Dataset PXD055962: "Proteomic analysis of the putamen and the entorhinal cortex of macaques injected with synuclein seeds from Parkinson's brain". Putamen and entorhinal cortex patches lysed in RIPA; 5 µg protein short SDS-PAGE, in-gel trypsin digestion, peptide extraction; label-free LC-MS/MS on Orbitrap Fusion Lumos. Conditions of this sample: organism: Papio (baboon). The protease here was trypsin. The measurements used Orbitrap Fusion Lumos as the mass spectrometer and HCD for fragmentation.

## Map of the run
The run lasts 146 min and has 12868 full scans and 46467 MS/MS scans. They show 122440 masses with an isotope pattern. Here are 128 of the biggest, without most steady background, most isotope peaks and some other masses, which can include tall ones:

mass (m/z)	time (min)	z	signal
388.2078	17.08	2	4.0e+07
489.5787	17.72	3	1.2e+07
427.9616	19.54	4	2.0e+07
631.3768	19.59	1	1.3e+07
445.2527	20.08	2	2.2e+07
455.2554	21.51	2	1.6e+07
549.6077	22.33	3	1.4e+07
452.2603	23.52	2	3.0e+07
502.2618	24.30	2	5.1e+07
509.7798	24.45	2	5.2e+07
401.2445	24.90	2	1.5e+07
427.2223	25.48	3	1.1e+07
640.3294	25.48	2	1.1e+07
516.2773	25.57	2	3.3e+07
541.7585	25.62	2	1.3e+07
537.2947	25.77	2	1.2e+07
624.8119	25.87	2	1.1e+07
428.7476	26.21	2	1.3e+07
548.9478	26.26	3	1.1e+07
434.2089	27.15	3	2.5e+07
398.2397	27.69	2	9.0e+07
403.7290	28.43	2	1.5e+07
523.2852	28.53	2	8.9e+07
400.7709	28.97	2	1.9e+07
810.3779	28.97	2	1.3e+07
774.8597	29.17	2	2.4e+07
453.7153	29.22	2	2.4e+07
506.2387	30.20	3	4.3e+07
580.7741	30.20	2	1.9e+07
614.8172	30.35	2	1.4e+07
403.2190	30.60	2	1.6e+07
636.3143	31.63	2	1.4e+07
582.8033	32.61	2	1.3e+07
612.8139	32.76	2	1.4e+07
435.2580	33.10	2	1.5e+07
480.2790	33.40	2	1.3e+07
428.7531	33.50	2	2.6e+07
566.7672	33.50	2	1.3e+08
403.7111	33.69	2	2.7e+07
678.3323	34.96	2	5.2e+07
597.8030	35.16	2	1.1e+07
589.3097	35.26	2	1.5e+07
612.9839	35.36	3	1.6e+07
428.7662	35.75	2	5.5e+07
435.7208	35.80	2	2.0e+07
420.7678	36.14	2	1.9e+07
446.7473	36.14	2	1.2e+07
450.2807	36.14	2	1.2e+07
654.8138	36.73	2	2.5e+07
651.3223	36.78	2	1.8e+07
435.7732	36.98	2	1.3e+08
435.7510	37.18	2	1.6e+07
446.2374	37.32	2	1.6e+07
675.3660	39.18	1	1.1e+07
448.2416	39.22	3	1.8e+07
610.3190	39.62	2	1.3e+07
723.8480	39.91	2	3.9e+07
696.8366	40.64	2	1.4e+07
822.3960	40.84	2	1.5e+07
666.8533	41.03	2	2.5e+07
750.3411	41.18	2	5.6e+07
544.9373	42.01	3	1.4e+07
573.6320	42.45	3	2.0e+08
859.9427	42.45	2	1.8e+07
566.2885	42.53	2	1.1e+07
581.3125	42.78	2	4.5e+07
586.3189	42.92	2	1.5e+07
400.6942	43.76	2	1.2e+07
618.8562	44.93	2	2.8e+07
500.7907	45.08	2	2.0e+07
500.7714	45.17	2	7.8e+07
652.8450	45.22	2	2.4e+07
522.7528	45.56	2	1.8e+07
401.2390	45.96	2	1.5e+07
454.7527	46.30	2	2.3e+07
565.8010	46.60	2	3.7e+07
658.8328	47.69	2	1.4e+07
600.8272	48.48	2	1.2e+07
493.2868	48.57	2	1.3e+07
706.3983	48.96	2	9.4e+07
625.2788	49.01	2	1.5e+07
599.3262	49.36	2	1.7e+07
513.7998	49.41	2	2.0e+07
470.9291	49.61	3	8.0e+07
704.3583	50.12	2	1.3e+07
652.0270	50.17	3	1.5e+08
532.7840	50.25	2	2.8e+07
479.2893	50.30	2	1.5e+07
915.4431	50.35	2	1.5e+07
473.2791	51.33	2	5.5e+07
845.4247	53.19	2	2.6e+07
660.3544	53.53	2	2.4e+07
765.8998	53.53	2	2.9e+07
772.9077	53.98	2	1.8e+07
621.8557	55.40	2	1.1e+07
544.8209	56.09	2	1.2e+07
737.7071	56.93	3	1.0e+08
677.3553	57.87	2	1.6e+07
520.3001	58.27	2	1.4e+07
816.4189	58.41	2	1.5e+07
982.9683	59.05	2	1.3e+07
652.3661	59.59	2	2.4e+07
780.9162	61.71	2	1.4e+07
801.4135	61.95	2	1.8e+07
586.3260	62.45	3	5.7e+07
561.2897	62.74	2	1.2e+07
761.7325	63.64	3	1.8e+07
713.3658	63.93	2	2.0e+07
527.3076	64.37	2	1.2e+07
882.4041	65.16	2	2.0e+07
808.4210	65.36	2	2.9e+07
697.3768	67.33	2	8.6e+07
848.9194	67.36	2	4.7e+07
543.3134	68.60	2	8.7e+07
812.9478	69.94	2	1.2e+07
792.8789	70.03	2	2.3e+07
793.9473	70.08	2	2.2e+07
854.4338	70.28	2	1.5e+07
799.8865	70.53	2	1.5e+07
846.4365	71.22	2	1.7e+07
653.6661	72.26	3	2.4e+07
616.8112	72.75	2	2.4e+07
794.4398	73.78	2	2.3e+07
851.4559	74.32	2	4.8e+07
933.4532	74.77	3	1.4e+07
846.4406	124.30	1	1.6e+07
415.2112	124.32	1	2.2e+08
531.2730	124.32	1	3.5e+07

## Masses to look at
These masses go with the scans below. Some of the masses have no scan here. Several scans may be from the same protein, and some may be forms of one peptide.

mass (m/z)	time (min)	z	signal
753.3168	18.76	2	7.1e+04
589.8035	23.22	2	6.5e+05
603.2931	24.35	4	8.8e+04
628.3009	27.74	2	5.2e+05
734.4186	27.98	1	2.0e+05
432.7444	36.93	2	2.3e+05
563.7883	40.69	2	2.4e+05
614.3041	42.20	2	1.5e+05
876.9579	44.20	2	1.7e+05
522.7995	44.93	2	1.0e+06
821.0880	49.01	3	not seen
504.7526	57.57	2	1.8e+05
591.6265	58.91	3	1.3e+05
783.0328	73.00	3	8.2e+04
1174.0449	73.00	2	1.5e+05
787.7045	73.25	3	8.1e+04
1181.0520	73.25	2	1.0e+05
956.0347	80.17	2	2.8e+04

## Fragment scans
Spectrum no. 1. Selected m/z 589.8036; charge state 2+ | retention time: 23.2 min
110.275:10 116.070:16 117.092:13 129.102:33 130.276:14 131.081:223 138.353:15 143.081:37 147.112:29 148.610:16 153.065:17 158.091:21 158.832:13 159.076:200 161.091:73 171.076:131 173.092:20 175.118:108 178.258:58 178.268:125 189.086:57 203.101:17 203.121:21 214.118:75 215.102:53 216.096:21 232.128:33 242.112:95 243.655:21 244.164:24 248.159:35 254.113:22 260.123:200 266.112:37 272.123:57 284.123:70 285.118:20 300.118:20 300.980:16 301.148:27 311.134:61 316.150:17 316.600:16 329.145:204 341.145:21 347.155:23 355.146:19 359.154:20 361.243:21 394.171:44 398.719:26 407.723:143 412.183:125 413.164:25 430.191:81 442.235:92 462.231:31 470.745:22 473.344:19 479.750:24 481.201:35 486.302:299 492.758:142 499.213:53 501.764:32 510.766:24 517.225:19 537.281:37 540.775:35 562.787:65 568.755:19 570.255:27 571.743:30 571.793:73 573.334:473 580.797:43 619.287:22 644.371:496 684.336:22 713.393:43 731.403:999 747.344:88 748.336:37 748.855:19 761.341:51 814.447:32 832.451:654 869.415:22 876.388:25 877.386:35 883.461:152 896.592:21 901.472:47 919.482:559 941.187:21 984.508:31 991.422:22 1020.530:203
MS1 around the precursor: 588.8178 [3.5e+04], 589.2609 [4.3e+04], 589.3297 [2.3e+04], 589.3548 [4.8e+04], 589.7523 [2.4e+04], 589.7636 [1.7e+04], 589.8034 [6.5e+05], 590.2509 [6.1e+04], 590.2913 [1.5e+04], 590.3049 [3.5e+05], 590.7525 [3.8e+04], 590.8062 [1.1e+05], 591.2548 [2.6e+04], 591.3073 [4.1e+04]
Candidate: SATSTSASPTLR [firm]
From: Auxilin (DNAJC6, A0A2I3LYB6, Papio anubis)
Explained peaks: y7 at 731.403 | y8 at 832.451 | y9 at 919.482 | y6 at 644.371 | y5 at 573.334 | y4 at 486.302 | a2 at 131.081 | b4-18 at 329.145 | y10 at 1020.530 | b3 at 260.123 | b2 at 159.076 | y8-18^2 at 407.723 | TS-18 internal at 171.076 | y1 at 175.118 | b3-18 at 242.112 | b5-18 at 430.191 | TS-28 internal at 161.091 | TS internal at 189.086 | y9-18 at 901.472 | precursor-18^2 at 580.797 | y7-18 at 713.393 | y11-18^2 at 537.281 | a3 at 232.128 | y10-18^2 at 501.764 | y8-18 at 814.447 | y10^2 at 510.766 | b4 at 347.155 | y1-17 at 158.091 | AT internal at 173.092 | b6-18 at 517.225

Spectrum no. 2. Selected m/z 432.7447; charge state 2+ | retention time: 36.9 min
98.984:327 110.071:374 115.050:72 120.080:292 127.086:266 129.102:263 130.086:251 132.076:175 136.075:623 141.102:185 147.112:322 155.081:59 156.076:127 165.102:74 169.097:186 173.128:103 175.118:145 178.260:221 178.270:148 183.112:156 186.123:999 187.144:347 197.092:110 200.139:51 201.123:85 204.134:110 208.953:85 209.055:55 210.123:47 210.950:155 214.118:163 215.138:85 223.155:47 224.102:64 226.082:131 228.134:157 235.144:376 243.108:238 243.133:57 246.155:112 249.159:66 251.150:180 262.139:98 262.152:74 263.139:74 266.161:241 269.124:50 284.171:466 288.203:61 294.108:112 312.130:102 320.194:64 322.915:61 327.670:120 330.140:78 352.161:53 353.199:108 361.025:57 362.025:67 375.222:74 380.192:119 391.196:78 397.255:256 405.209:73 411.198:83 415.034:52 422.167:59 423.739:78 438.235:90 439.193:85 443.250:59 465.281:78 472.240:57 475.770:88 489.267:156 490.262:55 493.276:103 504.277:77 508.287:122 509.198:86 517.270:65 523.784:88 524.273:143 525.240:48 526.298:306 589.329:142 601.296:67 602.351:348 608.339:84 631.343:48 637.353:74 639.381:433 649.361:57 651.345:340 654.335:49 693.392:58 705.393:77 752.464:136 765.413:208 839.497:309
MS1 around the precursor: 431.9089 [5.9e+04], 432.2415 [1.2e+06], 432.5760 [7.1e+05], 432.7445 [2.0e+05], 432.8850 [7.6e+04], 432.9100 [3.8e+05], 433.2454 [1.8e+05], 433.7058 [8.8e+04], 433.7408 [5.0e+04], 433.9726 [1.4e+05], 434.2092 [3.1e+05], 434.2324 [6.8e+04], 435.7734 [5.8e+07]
Candidate: VYINLDK [good]
From: NADH dehydrogenase [ubiquinone] iron-sulfur protein 6, mitochondrial (NDUFS6, A0A096N4A6, Papio anubis)
Explained peaks: imm(Y) at 136.075 | a2 at 235.144 | y5 at 602.351 | y1 at 147.112 | y1-18 at 129.102 | y1-17 at 130.086 | y6 at 765.413 | y4 at 489.267 | y2 at 262.139 | precursor-18^2 at 423.739 | y3 at 375.222 | b2 at 263.139 | y4-17 at 472.240 | b4 at 490.262

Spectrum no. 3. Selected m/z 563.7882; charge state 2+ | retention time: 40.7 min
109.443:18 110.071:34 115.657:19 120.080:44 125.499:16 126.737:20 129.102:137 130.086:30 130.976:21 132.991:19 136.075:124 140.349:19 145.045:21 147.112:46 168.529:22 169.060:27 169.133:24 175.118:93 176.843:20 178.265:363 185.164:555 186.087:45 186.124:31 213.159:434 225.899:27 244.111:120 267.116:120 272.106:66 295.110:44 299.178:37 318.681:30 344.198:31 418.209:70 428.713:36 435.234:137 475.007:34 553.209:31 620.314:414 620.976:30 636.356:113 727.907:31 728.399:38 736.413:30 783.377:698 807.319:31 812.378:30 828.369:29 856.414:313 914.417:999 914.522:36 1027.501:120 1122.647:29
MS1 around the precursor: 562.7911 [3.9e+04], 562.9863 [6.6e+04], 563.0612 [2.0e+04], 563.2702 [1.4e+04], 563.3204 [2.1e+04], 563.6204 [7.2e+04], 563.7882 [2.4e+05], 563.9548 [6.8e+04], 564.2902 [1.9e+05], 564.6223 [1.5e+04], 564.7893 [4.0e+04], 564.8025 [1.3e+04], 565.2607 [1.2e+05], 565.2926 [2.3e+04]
Candidate: VLMYGQPYR [firm]
From: Seipin (BSCL2, A0A096MPF1, Papio anubis)
Explained peaks: y7 at 914.417 | y6 at 783.377 | a2 at 185.164 | b2 at 213.159 | y5 at 620.314 | y3 at 435.234 | imm(Y) at 136.075 | MY-28 internal at 267.116 | y8 at 1027.501 | y1 at 175.118 | y3-17 at 418.209 | GQ internal at 186.087 | MY internal at 295.110 | b3 at 344.198

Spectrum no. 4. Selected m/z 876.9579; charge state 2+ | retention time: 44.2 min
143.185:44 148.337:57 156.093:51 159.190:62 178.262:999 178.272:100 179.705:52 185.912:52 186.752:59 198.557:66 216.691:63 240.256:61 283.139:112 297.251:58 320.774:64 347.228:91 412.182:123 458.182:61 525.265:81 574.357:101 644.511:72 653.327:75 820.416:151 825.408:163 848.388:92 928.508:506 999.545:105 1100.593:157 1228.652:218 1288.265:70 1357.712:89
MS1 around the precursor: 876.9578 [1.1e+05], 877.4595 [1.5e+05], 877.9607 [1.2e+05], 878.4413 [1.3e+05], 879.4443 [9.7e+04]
Candidate: LPGQEGATAPGEAGAVSLK [good]
From: G protein regulated inducer of neurite outgrowth 1 (GPRIN1, A0A096NAL5, Papio anubis)
Explained peaks: y10 at 928.508 | y14 at 1228.652 | b9 at 825.408 | y12 at 1100.593 | y18^2 at 820.416 | PGQE internal at 412.182 | PGQ internal at 283.139 | y11 at 999.545 | y6 at 574.357 | y3 at 347.228 | b5 at 525.265 | b7 at 653.327

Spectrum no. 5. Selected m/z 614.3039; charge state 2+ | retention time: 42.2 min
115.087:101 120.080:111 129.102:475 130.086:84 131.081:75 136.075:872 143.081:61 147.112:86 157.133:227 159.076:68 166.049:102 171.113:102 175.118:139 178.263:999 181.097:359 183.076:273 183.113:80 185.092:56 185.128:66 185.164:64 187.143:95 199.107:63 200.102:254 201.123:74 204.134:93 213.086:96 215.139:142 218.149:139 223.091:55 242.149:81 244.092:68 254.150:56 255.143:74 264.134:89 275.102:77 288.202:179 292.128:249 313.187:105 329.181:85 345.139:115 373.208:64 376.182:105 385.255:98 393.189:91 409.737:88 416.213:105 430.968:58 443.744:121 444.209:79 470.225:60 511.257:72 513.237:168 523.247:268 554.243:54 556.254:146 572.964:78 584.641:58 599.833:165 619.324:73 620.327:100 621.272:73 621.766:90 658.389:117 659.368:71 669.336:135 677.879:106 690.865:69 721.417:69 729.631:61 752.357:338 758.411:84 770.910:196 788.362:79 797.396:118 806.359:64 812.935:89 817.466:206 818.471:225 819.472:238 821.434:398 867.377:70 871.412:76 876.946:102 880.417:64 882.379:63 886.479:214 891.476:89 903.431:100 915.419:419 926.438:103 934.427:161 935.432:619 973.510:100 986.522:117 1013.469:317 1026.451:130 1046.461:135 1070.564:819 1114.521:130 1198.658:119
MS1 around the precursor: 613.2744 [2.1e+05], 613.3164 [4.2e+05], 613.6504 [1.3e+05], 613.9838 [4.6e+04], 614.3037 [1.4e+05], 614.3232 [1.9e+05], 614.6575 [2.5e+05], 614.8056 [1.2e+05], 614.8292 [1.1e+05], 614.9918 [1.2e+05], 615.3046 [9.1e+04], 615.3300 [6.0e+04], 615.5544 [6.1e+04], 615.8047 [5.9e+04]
Candidate: LTSEQLYSMR [good]
From: Cytochrome c oxidase assembly factor 3 (A0A2I3MGF0, Papio anubis)
Explained peaks: imm(Y) at 136.075 | y8 at 1013.469 | y4 at 556.254 | b2 at 215.139 | y1 at 175.118 | y5 at 669.336 | y9 at 1114.521 | y6 at 797.396 | y7 at 926.438 | a2 at 187.143 | y3 at 393.189
Probably mixed in: AQTGEGVKPSPMQLELR, 3+, precursor 614.32. Ions: b2 at 200.102 | y2 at 288.202 | y5 at 658.389 | y7 at 886.479 | y8 at 973.510 | y9 at 1070.564 | y10 at 1198.658

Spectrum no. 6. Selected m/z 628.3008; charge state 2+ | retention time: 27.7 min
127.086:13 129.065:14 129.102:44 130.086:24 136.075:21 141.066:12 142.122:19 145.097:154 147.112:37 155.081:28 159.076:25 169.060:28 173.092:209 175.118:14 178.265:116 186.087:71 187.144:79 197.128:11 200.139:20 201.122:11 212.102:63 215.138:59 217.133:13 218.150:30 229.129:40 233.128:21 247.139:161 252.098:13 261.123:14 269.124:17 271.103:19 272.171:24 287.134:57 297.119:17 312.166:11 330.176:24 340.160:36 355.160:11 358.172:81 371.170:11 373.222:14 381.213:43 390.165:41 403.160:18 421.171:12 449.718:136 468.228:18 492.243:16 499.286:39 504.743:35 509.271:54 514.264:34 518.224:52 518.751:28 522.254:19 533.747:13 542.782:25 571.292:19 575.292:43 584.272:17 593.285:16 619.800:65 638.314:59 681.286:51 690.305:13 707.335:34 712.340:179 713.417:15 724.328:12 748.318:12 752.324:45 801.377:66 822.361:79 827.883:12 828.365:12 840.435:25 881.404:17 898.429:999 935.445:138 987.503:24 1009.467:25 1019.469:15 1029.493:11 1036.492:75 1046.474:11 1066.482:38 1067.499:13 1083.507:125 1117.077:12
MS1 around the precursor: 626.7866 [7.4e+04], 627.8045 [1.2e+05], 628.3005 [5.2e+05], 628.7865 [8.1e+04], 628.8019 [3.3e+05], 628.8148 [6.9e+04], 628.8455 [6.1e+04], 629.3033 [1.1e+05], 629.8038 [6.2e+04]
Candidate: ATGQPYEQYAK [firm]
From: Auxilin (DNAJC6, A0A2I3LYB6, Papio anubis)
Explained peaks: y7 at 898.429 | b2 at 173.092 | a2 at 145.097 | y7^2 at 449.718 | y9 at 1083.507 | b4 at 358.172 | GQ internal at 186.087 | y6 at 801.377 | b3-18 at 212.102 | y5 at 638.314 | TGQ internal at 287.134 | y4 at 509.271 | QPYE internal at 518.224 | PYEQY internal at 681.286 | PYEQYA internal at 752.324 | y1-18 at 129.102 | y3 at 381.213 | PYE internal at 390.165 | y9-17 at 1066.482 | y1 at 147.112 | b4-18 at 340.160 | y8-18^2 at 504.743 | y2 at 218.150 | b2-18 at 155.081 | y8-17 at 1009.467 | TG internal at 159.076 | a4 at 330.176 | y1-17 at 130.086 | PY-28 internal at 233.128 | imm(Y) at 136.075 | y2-18 at 200.139 | YEQ-18 internal at 403.160 | TGQ-18 internal at 269.124 | y10-17^2 at 584.272 | y7-17 at 881.404 | y4-17 at 492.243 | PY internal at 261.123 | y9-17^2 at 533.747 | TG-18 internal at 141.066 | YEQ internal at 421.171 | y2-17 at 201.122

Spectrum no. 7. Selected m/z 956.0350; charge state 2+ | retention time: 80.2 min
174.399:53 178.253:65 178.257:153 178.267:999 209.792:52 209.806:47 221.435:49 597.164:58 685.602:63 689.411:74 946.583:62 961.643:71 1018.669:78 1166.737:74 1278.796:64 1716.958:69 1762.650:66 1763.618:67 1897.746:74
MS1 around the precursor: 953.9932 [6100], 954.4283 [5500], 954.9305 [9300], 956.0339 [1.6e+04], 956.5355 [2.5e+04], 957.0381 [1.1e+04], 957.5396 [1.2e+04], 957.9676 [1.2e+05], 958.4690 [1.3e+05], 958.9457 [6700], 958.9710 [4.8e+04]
Candidate: VM[+15.9949]QEEIFGPVLPIVPVK [tentative]
From: Aldehyde dehydrogenase (ALDH3A2, A0A2I3MS78, Papio anubis), if the peptide is right
Explained peaks: y10 at 1018.669 | y9 at 961.643 | y12 at 1278.796

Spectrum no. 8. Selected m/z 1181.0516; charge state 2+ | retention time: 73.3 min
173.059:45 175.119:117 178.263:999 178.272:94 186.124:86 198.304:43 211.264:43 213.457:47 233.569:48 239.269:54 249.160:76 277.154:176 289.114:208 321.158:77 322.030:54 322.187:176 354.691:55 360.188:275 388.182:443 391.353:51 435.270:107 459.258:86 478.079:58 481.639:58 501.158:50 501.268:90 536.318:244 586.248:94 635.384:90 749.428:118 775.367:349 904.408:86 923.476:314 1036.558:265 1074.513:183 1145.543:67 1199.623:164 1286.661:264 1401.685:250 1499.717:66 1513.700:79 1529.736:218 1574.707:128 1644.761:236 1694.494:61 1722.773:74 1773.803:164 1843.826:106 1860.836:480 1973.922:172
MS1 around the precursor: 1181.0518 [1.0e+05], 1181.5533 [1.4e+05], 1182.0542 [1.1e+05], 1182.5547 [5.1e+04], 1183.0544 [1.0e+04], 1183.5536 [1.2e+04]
Candidate: SSNVLSEDQDSYLC[+71.0371]NVTLFR [good]
From: V-type proton ATPase subunit C (ATP6V1C1, A0A096N107, Papio anubis)
Explained peaks: y15 at 1860.836 | b4 at 388.182 | y7 at 923.476 | a4 at 360.188 | y8 at 1036.558 | y10 at 1286.661 | y11 at 1401.685 | y4 at 536.318 | y13 at 1644.761 | y12 at 1529.736 | b3 at 289.114 | YL internal at 277.154 | y2 at 322.187 | y16 at 1973.922 | y14 at 1773.803 | y9 at 1199.623 | y6 at 749.428 | y1 at 175.119 | y3 at 435.270 | y15-17 at 1843.826 | b5 at 501.268 | y5 at 635.384 | YL-28 internal at 249.160

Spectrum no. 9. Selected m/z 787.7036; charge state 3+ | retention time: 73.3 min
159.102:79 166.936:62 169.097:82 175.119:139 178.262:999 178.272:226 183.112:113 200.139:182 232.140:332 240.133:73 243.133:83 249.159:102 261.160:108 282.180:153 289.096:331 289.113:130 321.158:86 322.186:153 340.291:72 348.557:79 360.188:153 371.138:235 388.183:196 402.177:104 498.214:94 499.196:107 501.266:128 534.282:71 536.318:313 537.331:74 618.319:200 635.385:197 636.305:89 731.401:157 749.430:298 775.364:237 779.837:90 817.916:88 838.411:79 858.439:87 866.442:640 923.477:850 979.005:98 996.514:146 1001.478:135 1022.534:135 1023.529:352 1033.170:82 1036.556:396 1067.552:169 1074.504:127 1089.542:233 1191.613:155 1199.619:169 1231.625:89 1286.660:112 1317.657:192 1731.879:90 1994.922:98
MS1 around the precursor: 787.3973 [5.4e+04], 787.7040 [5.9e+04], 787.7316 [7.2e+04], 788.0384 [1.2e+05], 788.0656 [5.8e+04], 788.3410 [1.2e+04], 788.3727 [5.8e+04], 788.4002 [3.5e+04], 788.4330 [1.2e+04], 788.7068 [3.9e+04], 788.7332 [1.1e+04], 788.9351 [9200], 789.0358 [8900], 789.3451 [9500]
Same neutral mass as scan 8, in a different charge state and at about the same time. The peaks in common include scan 8's y2, y4, y5, y6, y7, y8, y9 and y10.
Candidate: SSNVLSEDQDSYLC[+71.0371]NVTLFR [good]
From: V-type proton ATPase subunit C (ATP6V1C1, A0A096N107, Papio anubis)
Explained peaks: y7 at 923.477 | y8 at 1036.556 | y4 at 536.318 | y6 at 749.430 | y5 at 635.385 | b4 at 388.183 | y9 at 1199.619 | a4 at 360.188 | y2 at 322.186 | y1 at 175.119 | b3 at 289.113 | b5 at 501.266 | y10 at 1286.660 | LC[+71.0371]N internal at 402.177

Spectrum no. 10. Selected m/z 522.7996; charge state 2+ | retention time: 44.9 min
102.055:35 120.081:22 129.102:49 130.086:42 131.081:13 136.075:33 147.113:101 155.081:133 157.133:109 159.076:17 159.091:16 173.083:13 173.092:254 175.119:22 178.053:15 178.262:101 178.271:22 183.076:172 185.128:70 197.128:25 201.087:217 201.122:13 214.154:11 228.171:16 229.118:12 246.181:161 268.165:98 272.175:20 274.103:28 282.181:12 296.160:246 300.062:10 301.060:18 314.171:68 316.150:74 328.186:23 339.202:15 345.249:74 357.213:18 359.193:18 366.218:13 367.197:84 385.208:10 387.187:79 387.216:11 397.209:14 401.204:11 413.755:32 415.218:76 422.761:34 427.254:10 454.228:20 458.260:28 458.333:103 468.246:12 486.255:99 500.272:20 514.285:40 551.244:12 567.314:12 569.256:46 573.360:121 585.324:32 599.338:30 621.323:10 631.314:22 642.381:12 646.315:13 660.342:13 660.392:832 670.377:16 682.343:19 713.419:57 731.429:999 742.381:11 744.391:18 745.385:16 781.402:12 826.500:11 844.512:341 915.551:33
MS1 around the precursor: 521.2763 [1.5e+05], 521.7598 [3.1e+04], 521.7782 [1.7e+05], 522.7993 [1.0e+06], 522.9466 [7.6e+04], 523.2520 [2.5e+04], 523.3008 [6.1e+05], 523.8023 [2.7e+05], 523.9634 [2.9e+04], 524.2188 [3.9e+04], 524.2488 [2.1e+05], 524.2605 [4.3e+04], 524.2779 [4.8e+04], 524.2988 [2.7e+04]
Candidate: EALASDLVVK [firm]
From: NAD(P) transhydrogenase, mitochondrial (NNT, A0A096MVZ3, Papio anubis)
Explained peaks: y7 at 731.429 | y6 at 660.392 | y8 at 844.512 | a2 at 173.092 | b3-18 at 296.160 | b2 at 201.087 | b2-18 at 183.076 | y2 at 246.181 | y5 at 573.360 | AL-28 internal at 157.133 | y4 at 458.333 | y1 at 147.113 | b4-18 at 367.197 | LASD internal at 387.187 | SDLV internal at 415.218 | SDL internal at 316.150 | y3 at 345.249 | AL internal at 185.128 | b3 at 314.171 | y7-18 at 713.419 | y1-18 at 129.102 | b6-18 at 569.256 | y1-17 at 130.086 | precursor-17^2 at 514.285 | a1 at 102.055 | y8^2 at 422.761 | y9 at 915.551 | y8-18^2 at 413.755 | ASD internal at 274.103 | DLV internal at 328.186 | b5-18 at 454.228 | b7-18 at 682.343 | y7-18^2 at 357.213 | AS internal at 159.076 | y2-18 at 228.171 | y7^2 at 366.218 | DL-28 internal at 201.122 | AS-28 internal at 131.081 | y6-18 at 642.381 | b8-18 at 781.402 | DL internal at 229.118 | y8-18 at 826.500 | b4 at 385.208 | DLVV internal at 427.254

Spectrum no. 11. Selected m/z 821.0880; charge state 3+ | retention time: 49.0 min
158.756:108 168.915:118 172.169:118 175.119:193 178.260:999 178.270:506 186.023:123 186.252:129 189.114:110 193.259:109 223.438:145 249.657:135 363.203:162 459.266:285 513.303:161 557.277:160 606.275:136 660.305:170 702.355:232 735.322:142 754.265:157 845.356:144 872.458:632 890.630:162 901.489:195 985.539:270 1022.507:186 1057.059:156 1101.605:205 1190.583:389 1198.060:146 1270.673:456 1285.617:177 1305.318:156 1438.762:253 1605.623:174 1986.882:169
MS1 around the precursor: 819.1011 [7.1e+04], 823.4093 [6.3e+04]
Candidate: MKEPSSPPPAPAPSTLGLQDGNLR with an M+1 precursor [good]
From: Plexin-A1 (PLXNA1, A0A8I5R683, Papio anubis)
Explained peaks: y8 at 872.458 | y12 at 1270.673 | b12 at 1190.583 | y4 at 459.266 | y9 at 985.539 | y14 at 1438.762 | y6 at 702.355 | y1 at 175.119 | b6 at 660.305 | PPPA internal at 363.203

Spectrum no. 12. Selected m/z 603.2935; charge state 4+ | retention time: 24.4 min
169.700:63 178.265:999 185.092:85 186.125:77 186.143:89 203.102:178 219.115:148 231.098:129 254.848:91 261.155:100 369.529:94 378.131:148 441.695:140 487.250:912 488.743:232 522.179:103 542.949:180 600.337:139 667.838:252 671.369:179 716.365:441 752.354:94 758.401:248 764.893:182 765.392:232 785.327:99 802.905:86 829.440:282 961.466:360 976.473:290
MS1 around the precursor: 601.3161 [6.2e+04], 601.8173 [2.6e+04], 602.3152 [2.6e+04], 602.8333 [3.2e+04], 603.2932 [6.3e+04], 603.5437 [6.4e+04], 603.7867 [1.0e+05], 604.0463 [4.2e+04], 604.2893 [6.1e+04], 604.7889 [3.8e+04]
Candidate: GPDKEEEPPPPASHGQGWRPGGK [tentative]
From: Seipin (BSCL2, A0A096MPF1, Papio anubis), if the peptide is right
Explained peaks: y14^2 at 716.365 | y13^2 at 667.838 | y15^2 M+1 at 765.392 | y15^2 at 764.893 | b8^2 at 441.695 | y3 at 261.155 | b7 at 785.327 | y2-18 at 186.125
Probably mixed in: TEM[+15.9949]ASALPENK, 2+, precursor 603.79. Ions: b2 at 231.098 | b3 at 378.131 | y4 at 487.250 | y5 at 600.337 | y6 at 671.369 | y7 at 758.401 | y8 at 829.440 | y9 at 976.473

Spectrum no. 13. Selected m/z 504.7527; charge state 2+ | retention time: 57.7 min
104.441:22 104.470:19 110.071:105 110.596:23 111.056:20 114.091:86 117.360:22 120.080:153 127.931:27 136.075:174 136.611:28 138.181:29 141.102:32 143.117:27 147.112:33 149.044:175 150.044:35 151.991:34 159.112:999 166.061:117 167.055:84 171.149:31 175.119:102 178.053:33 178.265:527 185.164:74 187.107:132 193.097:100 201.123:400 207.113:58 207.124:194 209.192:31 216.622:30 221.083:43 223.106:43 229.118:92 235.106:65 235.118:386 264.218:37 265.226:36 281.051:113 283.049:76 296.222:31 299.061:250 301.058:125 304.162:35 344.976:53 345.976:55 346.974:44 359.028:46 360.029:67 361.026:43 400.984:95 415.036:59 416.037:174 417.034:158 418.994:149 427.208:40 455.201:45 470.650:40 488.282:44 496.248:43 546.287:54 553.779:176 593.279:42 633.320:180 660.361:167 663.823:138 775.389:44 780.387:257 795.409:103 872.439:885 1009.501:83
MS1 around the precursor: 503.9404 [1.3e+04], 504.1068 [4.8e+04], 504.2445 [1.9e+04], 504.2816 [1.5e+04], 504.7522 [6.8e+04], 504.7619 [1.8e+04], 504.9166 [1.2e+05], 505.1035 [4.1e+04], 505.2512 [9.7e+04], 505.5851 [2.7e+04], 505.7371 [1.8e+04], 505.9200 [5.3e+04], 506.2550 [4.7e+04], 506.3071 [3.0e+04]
Candidate: DIFSLEER [firm]
From: Sodium/calcium exchanger membrane region domain-containing protein (A0A096P1G4, Papio anubis)
Explained peaks: a2 at 201.123 | y6 at 780.387 | y5 at 633.320 | imm(F) at 120.080 | y1 at 175.119 | b2 at 229.118 | y4 at 546.287 | y2 at 304.162
Probably mixed in: SVGYPHPDWIWR, 3+, precursor 504.92. Ions: b2 at 187.107 | y4 at 660.361 | y5 at 775.389 | y6 at 872.439 | y7 at 1009.501

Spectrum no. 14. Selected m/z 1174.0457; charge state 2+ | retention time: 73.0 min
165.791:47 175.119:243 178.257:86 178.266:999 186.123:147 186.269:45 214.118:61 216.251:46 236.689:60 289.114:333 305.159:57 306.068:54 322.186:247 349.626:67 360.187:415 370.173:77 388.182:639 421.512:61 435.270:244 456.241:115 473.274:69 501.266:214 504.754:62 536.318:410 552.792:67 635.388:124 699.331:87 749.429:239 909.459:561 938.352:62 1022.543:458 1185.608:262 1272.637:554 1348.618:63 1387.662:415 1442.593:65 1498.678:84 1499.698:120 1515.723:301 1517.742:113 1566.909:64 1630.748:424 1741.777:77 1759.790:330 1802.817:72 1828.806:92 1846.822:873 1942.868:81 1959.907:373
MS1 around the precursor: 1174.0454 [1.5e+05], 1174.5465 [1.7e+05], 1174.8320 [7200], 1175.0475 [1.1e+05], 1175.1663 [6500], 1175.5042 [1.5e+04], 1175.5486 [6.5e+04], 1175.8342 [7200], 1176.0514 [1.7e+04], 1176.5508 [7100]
Relative to scan 8, this peptide measures about 14.01 Da lighter. The peaks in common include scan 8's b4, b5, y1, y2, y3, y4, y5 and y6. Shifted by that mass: scan 8's y7 to 909.459, y8 to 1022.543, y9 to 1185.608, y10 to 1272.637, y11 to 1387.662.
Candidate: SSNVLSEDQDSYLC[+57.0215]NVTLFR [firm]
From: V-type proton ATPase subunit C (ATP6V1C1, A0A096N107, Papio anubis)
Explained peaks: y15 at 1846.822 | b4 at 388.182 | y7 at 909.459 | y10 at 1272.637 | y8 at 1022.543 | y13 at 1630.748 | a4 at 360.187 | y11 at 1387.662 | y4 at 536.318 | y16 at 1959.907 | b3 at 289.114 | y14 at 1759.790 | y12 at 1515.723 | y9 at 1185.608 | y2 at 322.186 | y3 at 435.270 | y1 at 175.119 | y6 at 749.429 | b5 at 501.266 | NV-28 internal at 186.123 | y5 at 635.388 | y15-18 at 1828.806 | b7-18 at 699.331 | y16-17 at 1942.868 | b4-18 at 370.173 | y14-18 at 1741.777 | a5 at 473.274 | NV internal at 214.118 | y2-17 at 305.159

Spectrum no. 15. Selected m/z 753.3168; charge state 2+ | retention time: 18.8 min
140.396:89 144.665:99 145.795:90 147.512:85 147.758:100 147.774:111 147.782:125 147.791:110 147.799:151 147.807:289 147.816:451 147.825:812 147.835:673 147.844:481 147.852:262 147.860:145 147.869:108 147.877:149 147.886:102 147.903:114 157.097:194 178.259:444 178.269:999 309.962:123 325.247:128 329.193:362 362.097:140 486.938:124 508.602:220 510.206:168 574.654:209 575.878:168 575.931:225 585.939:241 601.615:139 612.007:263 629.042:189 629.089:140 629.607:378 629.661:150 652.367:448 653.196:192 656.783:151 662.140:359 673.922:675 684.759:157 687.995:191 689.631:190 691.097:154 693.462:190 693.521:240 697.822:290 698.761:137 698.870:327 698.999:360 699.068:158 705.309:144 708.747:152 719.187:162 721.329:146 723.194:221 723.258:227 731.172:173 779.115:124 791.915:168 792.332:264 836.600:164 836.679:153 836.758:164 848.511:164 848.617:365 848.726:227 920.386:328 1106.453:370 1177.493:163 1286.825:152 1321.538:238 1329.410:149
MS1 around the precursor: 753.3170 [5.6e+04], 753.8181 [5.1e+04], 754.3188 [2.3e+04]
Candidate: none found

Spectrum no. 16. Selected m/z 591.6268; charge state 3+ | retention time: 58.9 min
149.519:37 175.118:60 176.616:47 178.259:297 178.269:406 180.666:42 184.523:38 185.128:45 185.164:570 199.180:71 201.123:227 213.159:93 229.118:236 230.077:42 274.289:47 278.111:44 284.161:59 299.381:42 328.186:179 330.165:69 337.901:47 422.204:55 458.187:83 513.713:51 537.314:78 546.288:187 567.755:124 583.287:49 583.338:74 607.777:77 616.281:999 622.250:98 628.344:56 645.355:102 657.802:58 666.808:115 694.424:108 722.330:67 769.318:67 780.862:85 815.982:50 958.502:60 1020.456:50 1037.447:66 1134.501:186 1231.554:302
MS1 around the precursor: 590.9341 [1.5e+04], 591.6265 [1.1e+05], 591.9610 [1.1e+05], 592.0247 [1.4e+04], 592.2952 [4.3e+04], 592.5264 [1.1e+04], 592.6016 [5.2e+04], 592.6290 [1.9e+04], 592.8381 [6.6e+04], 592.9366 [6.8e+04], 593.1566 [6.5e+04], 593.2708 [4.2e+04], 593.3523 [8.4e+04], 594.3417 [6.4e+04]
Candidate: VIDLTPPWEHYC[+71.0371]TK [fair]
From: Auxilin (DNAJC6, A0A2I3LYB6, Papio anubis), if the peptide is right
Explained peaks: y9^2 at 616.281 | a2 at 185.164 | y9 at 1231.554 | ID internal at 229.118 | ID-28 internal at 201.123 | y8 at 1134.501 | b3 at 328.186 | y8^2 at 567.755 | y10^2 at 666.808 | b2 at 213.159 | y12^2 at 780.862 | DLT internal at 330.165 | y5 at 722.330 | y7 at 1037.447 | y10-18^2 at 657.802 | y3 at 422.204

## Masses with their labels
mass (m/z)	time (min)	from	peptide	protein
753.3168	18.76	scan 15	unknown	-
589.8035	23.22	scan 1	SATSTSASPTLR	DNAJC6
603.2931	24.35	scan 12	GPDKEEEPPPPASHGQGWRPGGK (uncertain)	BSCL2, if the peptide is right
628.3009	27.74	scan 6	ATGQPYEQYAK	DNAJC6
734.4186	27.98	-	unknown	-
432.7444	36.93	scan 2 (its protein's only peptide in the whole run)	VYINLDK	NDUFS6 (rests on one peptide)
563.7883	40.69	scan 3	VLMYGQPYR	BSCL2
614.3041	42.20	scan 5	LTSEQLYSMR	Cytochrome c oxidase assembly factor 3 (A0A2I3MGF0)
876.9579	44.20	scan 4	LPGQEGATAPGEAGAVSLK	GPRIN1
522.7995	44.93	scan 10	EALASDLVVK	NNT
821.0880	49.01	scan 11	MKEPSSPPPAPAPSTLGLQDGNLR with an M+1 precursor	PLXNA1
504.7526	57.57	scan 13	DIFSLEER	Sodium/calcium exchanger membrane region domain-containing protein (A0A096P1G4)
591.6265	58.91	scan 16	VIDLTPPWEHYC[+71.0371]TK (uncertain)	DNAJC6, if the peptide is right
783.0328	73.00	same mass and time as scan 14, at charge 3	SSNVLSEDQDSYLC[+57.0215]NVTLFR	ATP6V1C1
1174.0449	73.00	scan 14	SSNVLSEDQDSYLC[+57.0215]NVTLFR	ATP6V1C1
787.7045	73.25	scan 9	SSNVLSEDQDSYLC[+71.0371]NVTLFR	ATP6V1C1
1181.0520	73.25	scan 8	SSNVLSEDQDSYLC[+71.0371]NVTLFR	ATP6V1C1
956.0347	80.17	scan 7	VM[+15.9949]QEEIFGPVLPIVPVK (uncertain)	ALDH3A2, if the peptide is right

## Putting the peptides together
- Scans 1 and 6: 2 peptides of Auxilin (DNAJC6, A0A2I3LYB6, Papio anubis). These scans cover residues 620-631 and 938-948 of its 970 residues. Scan 16 may belong here too.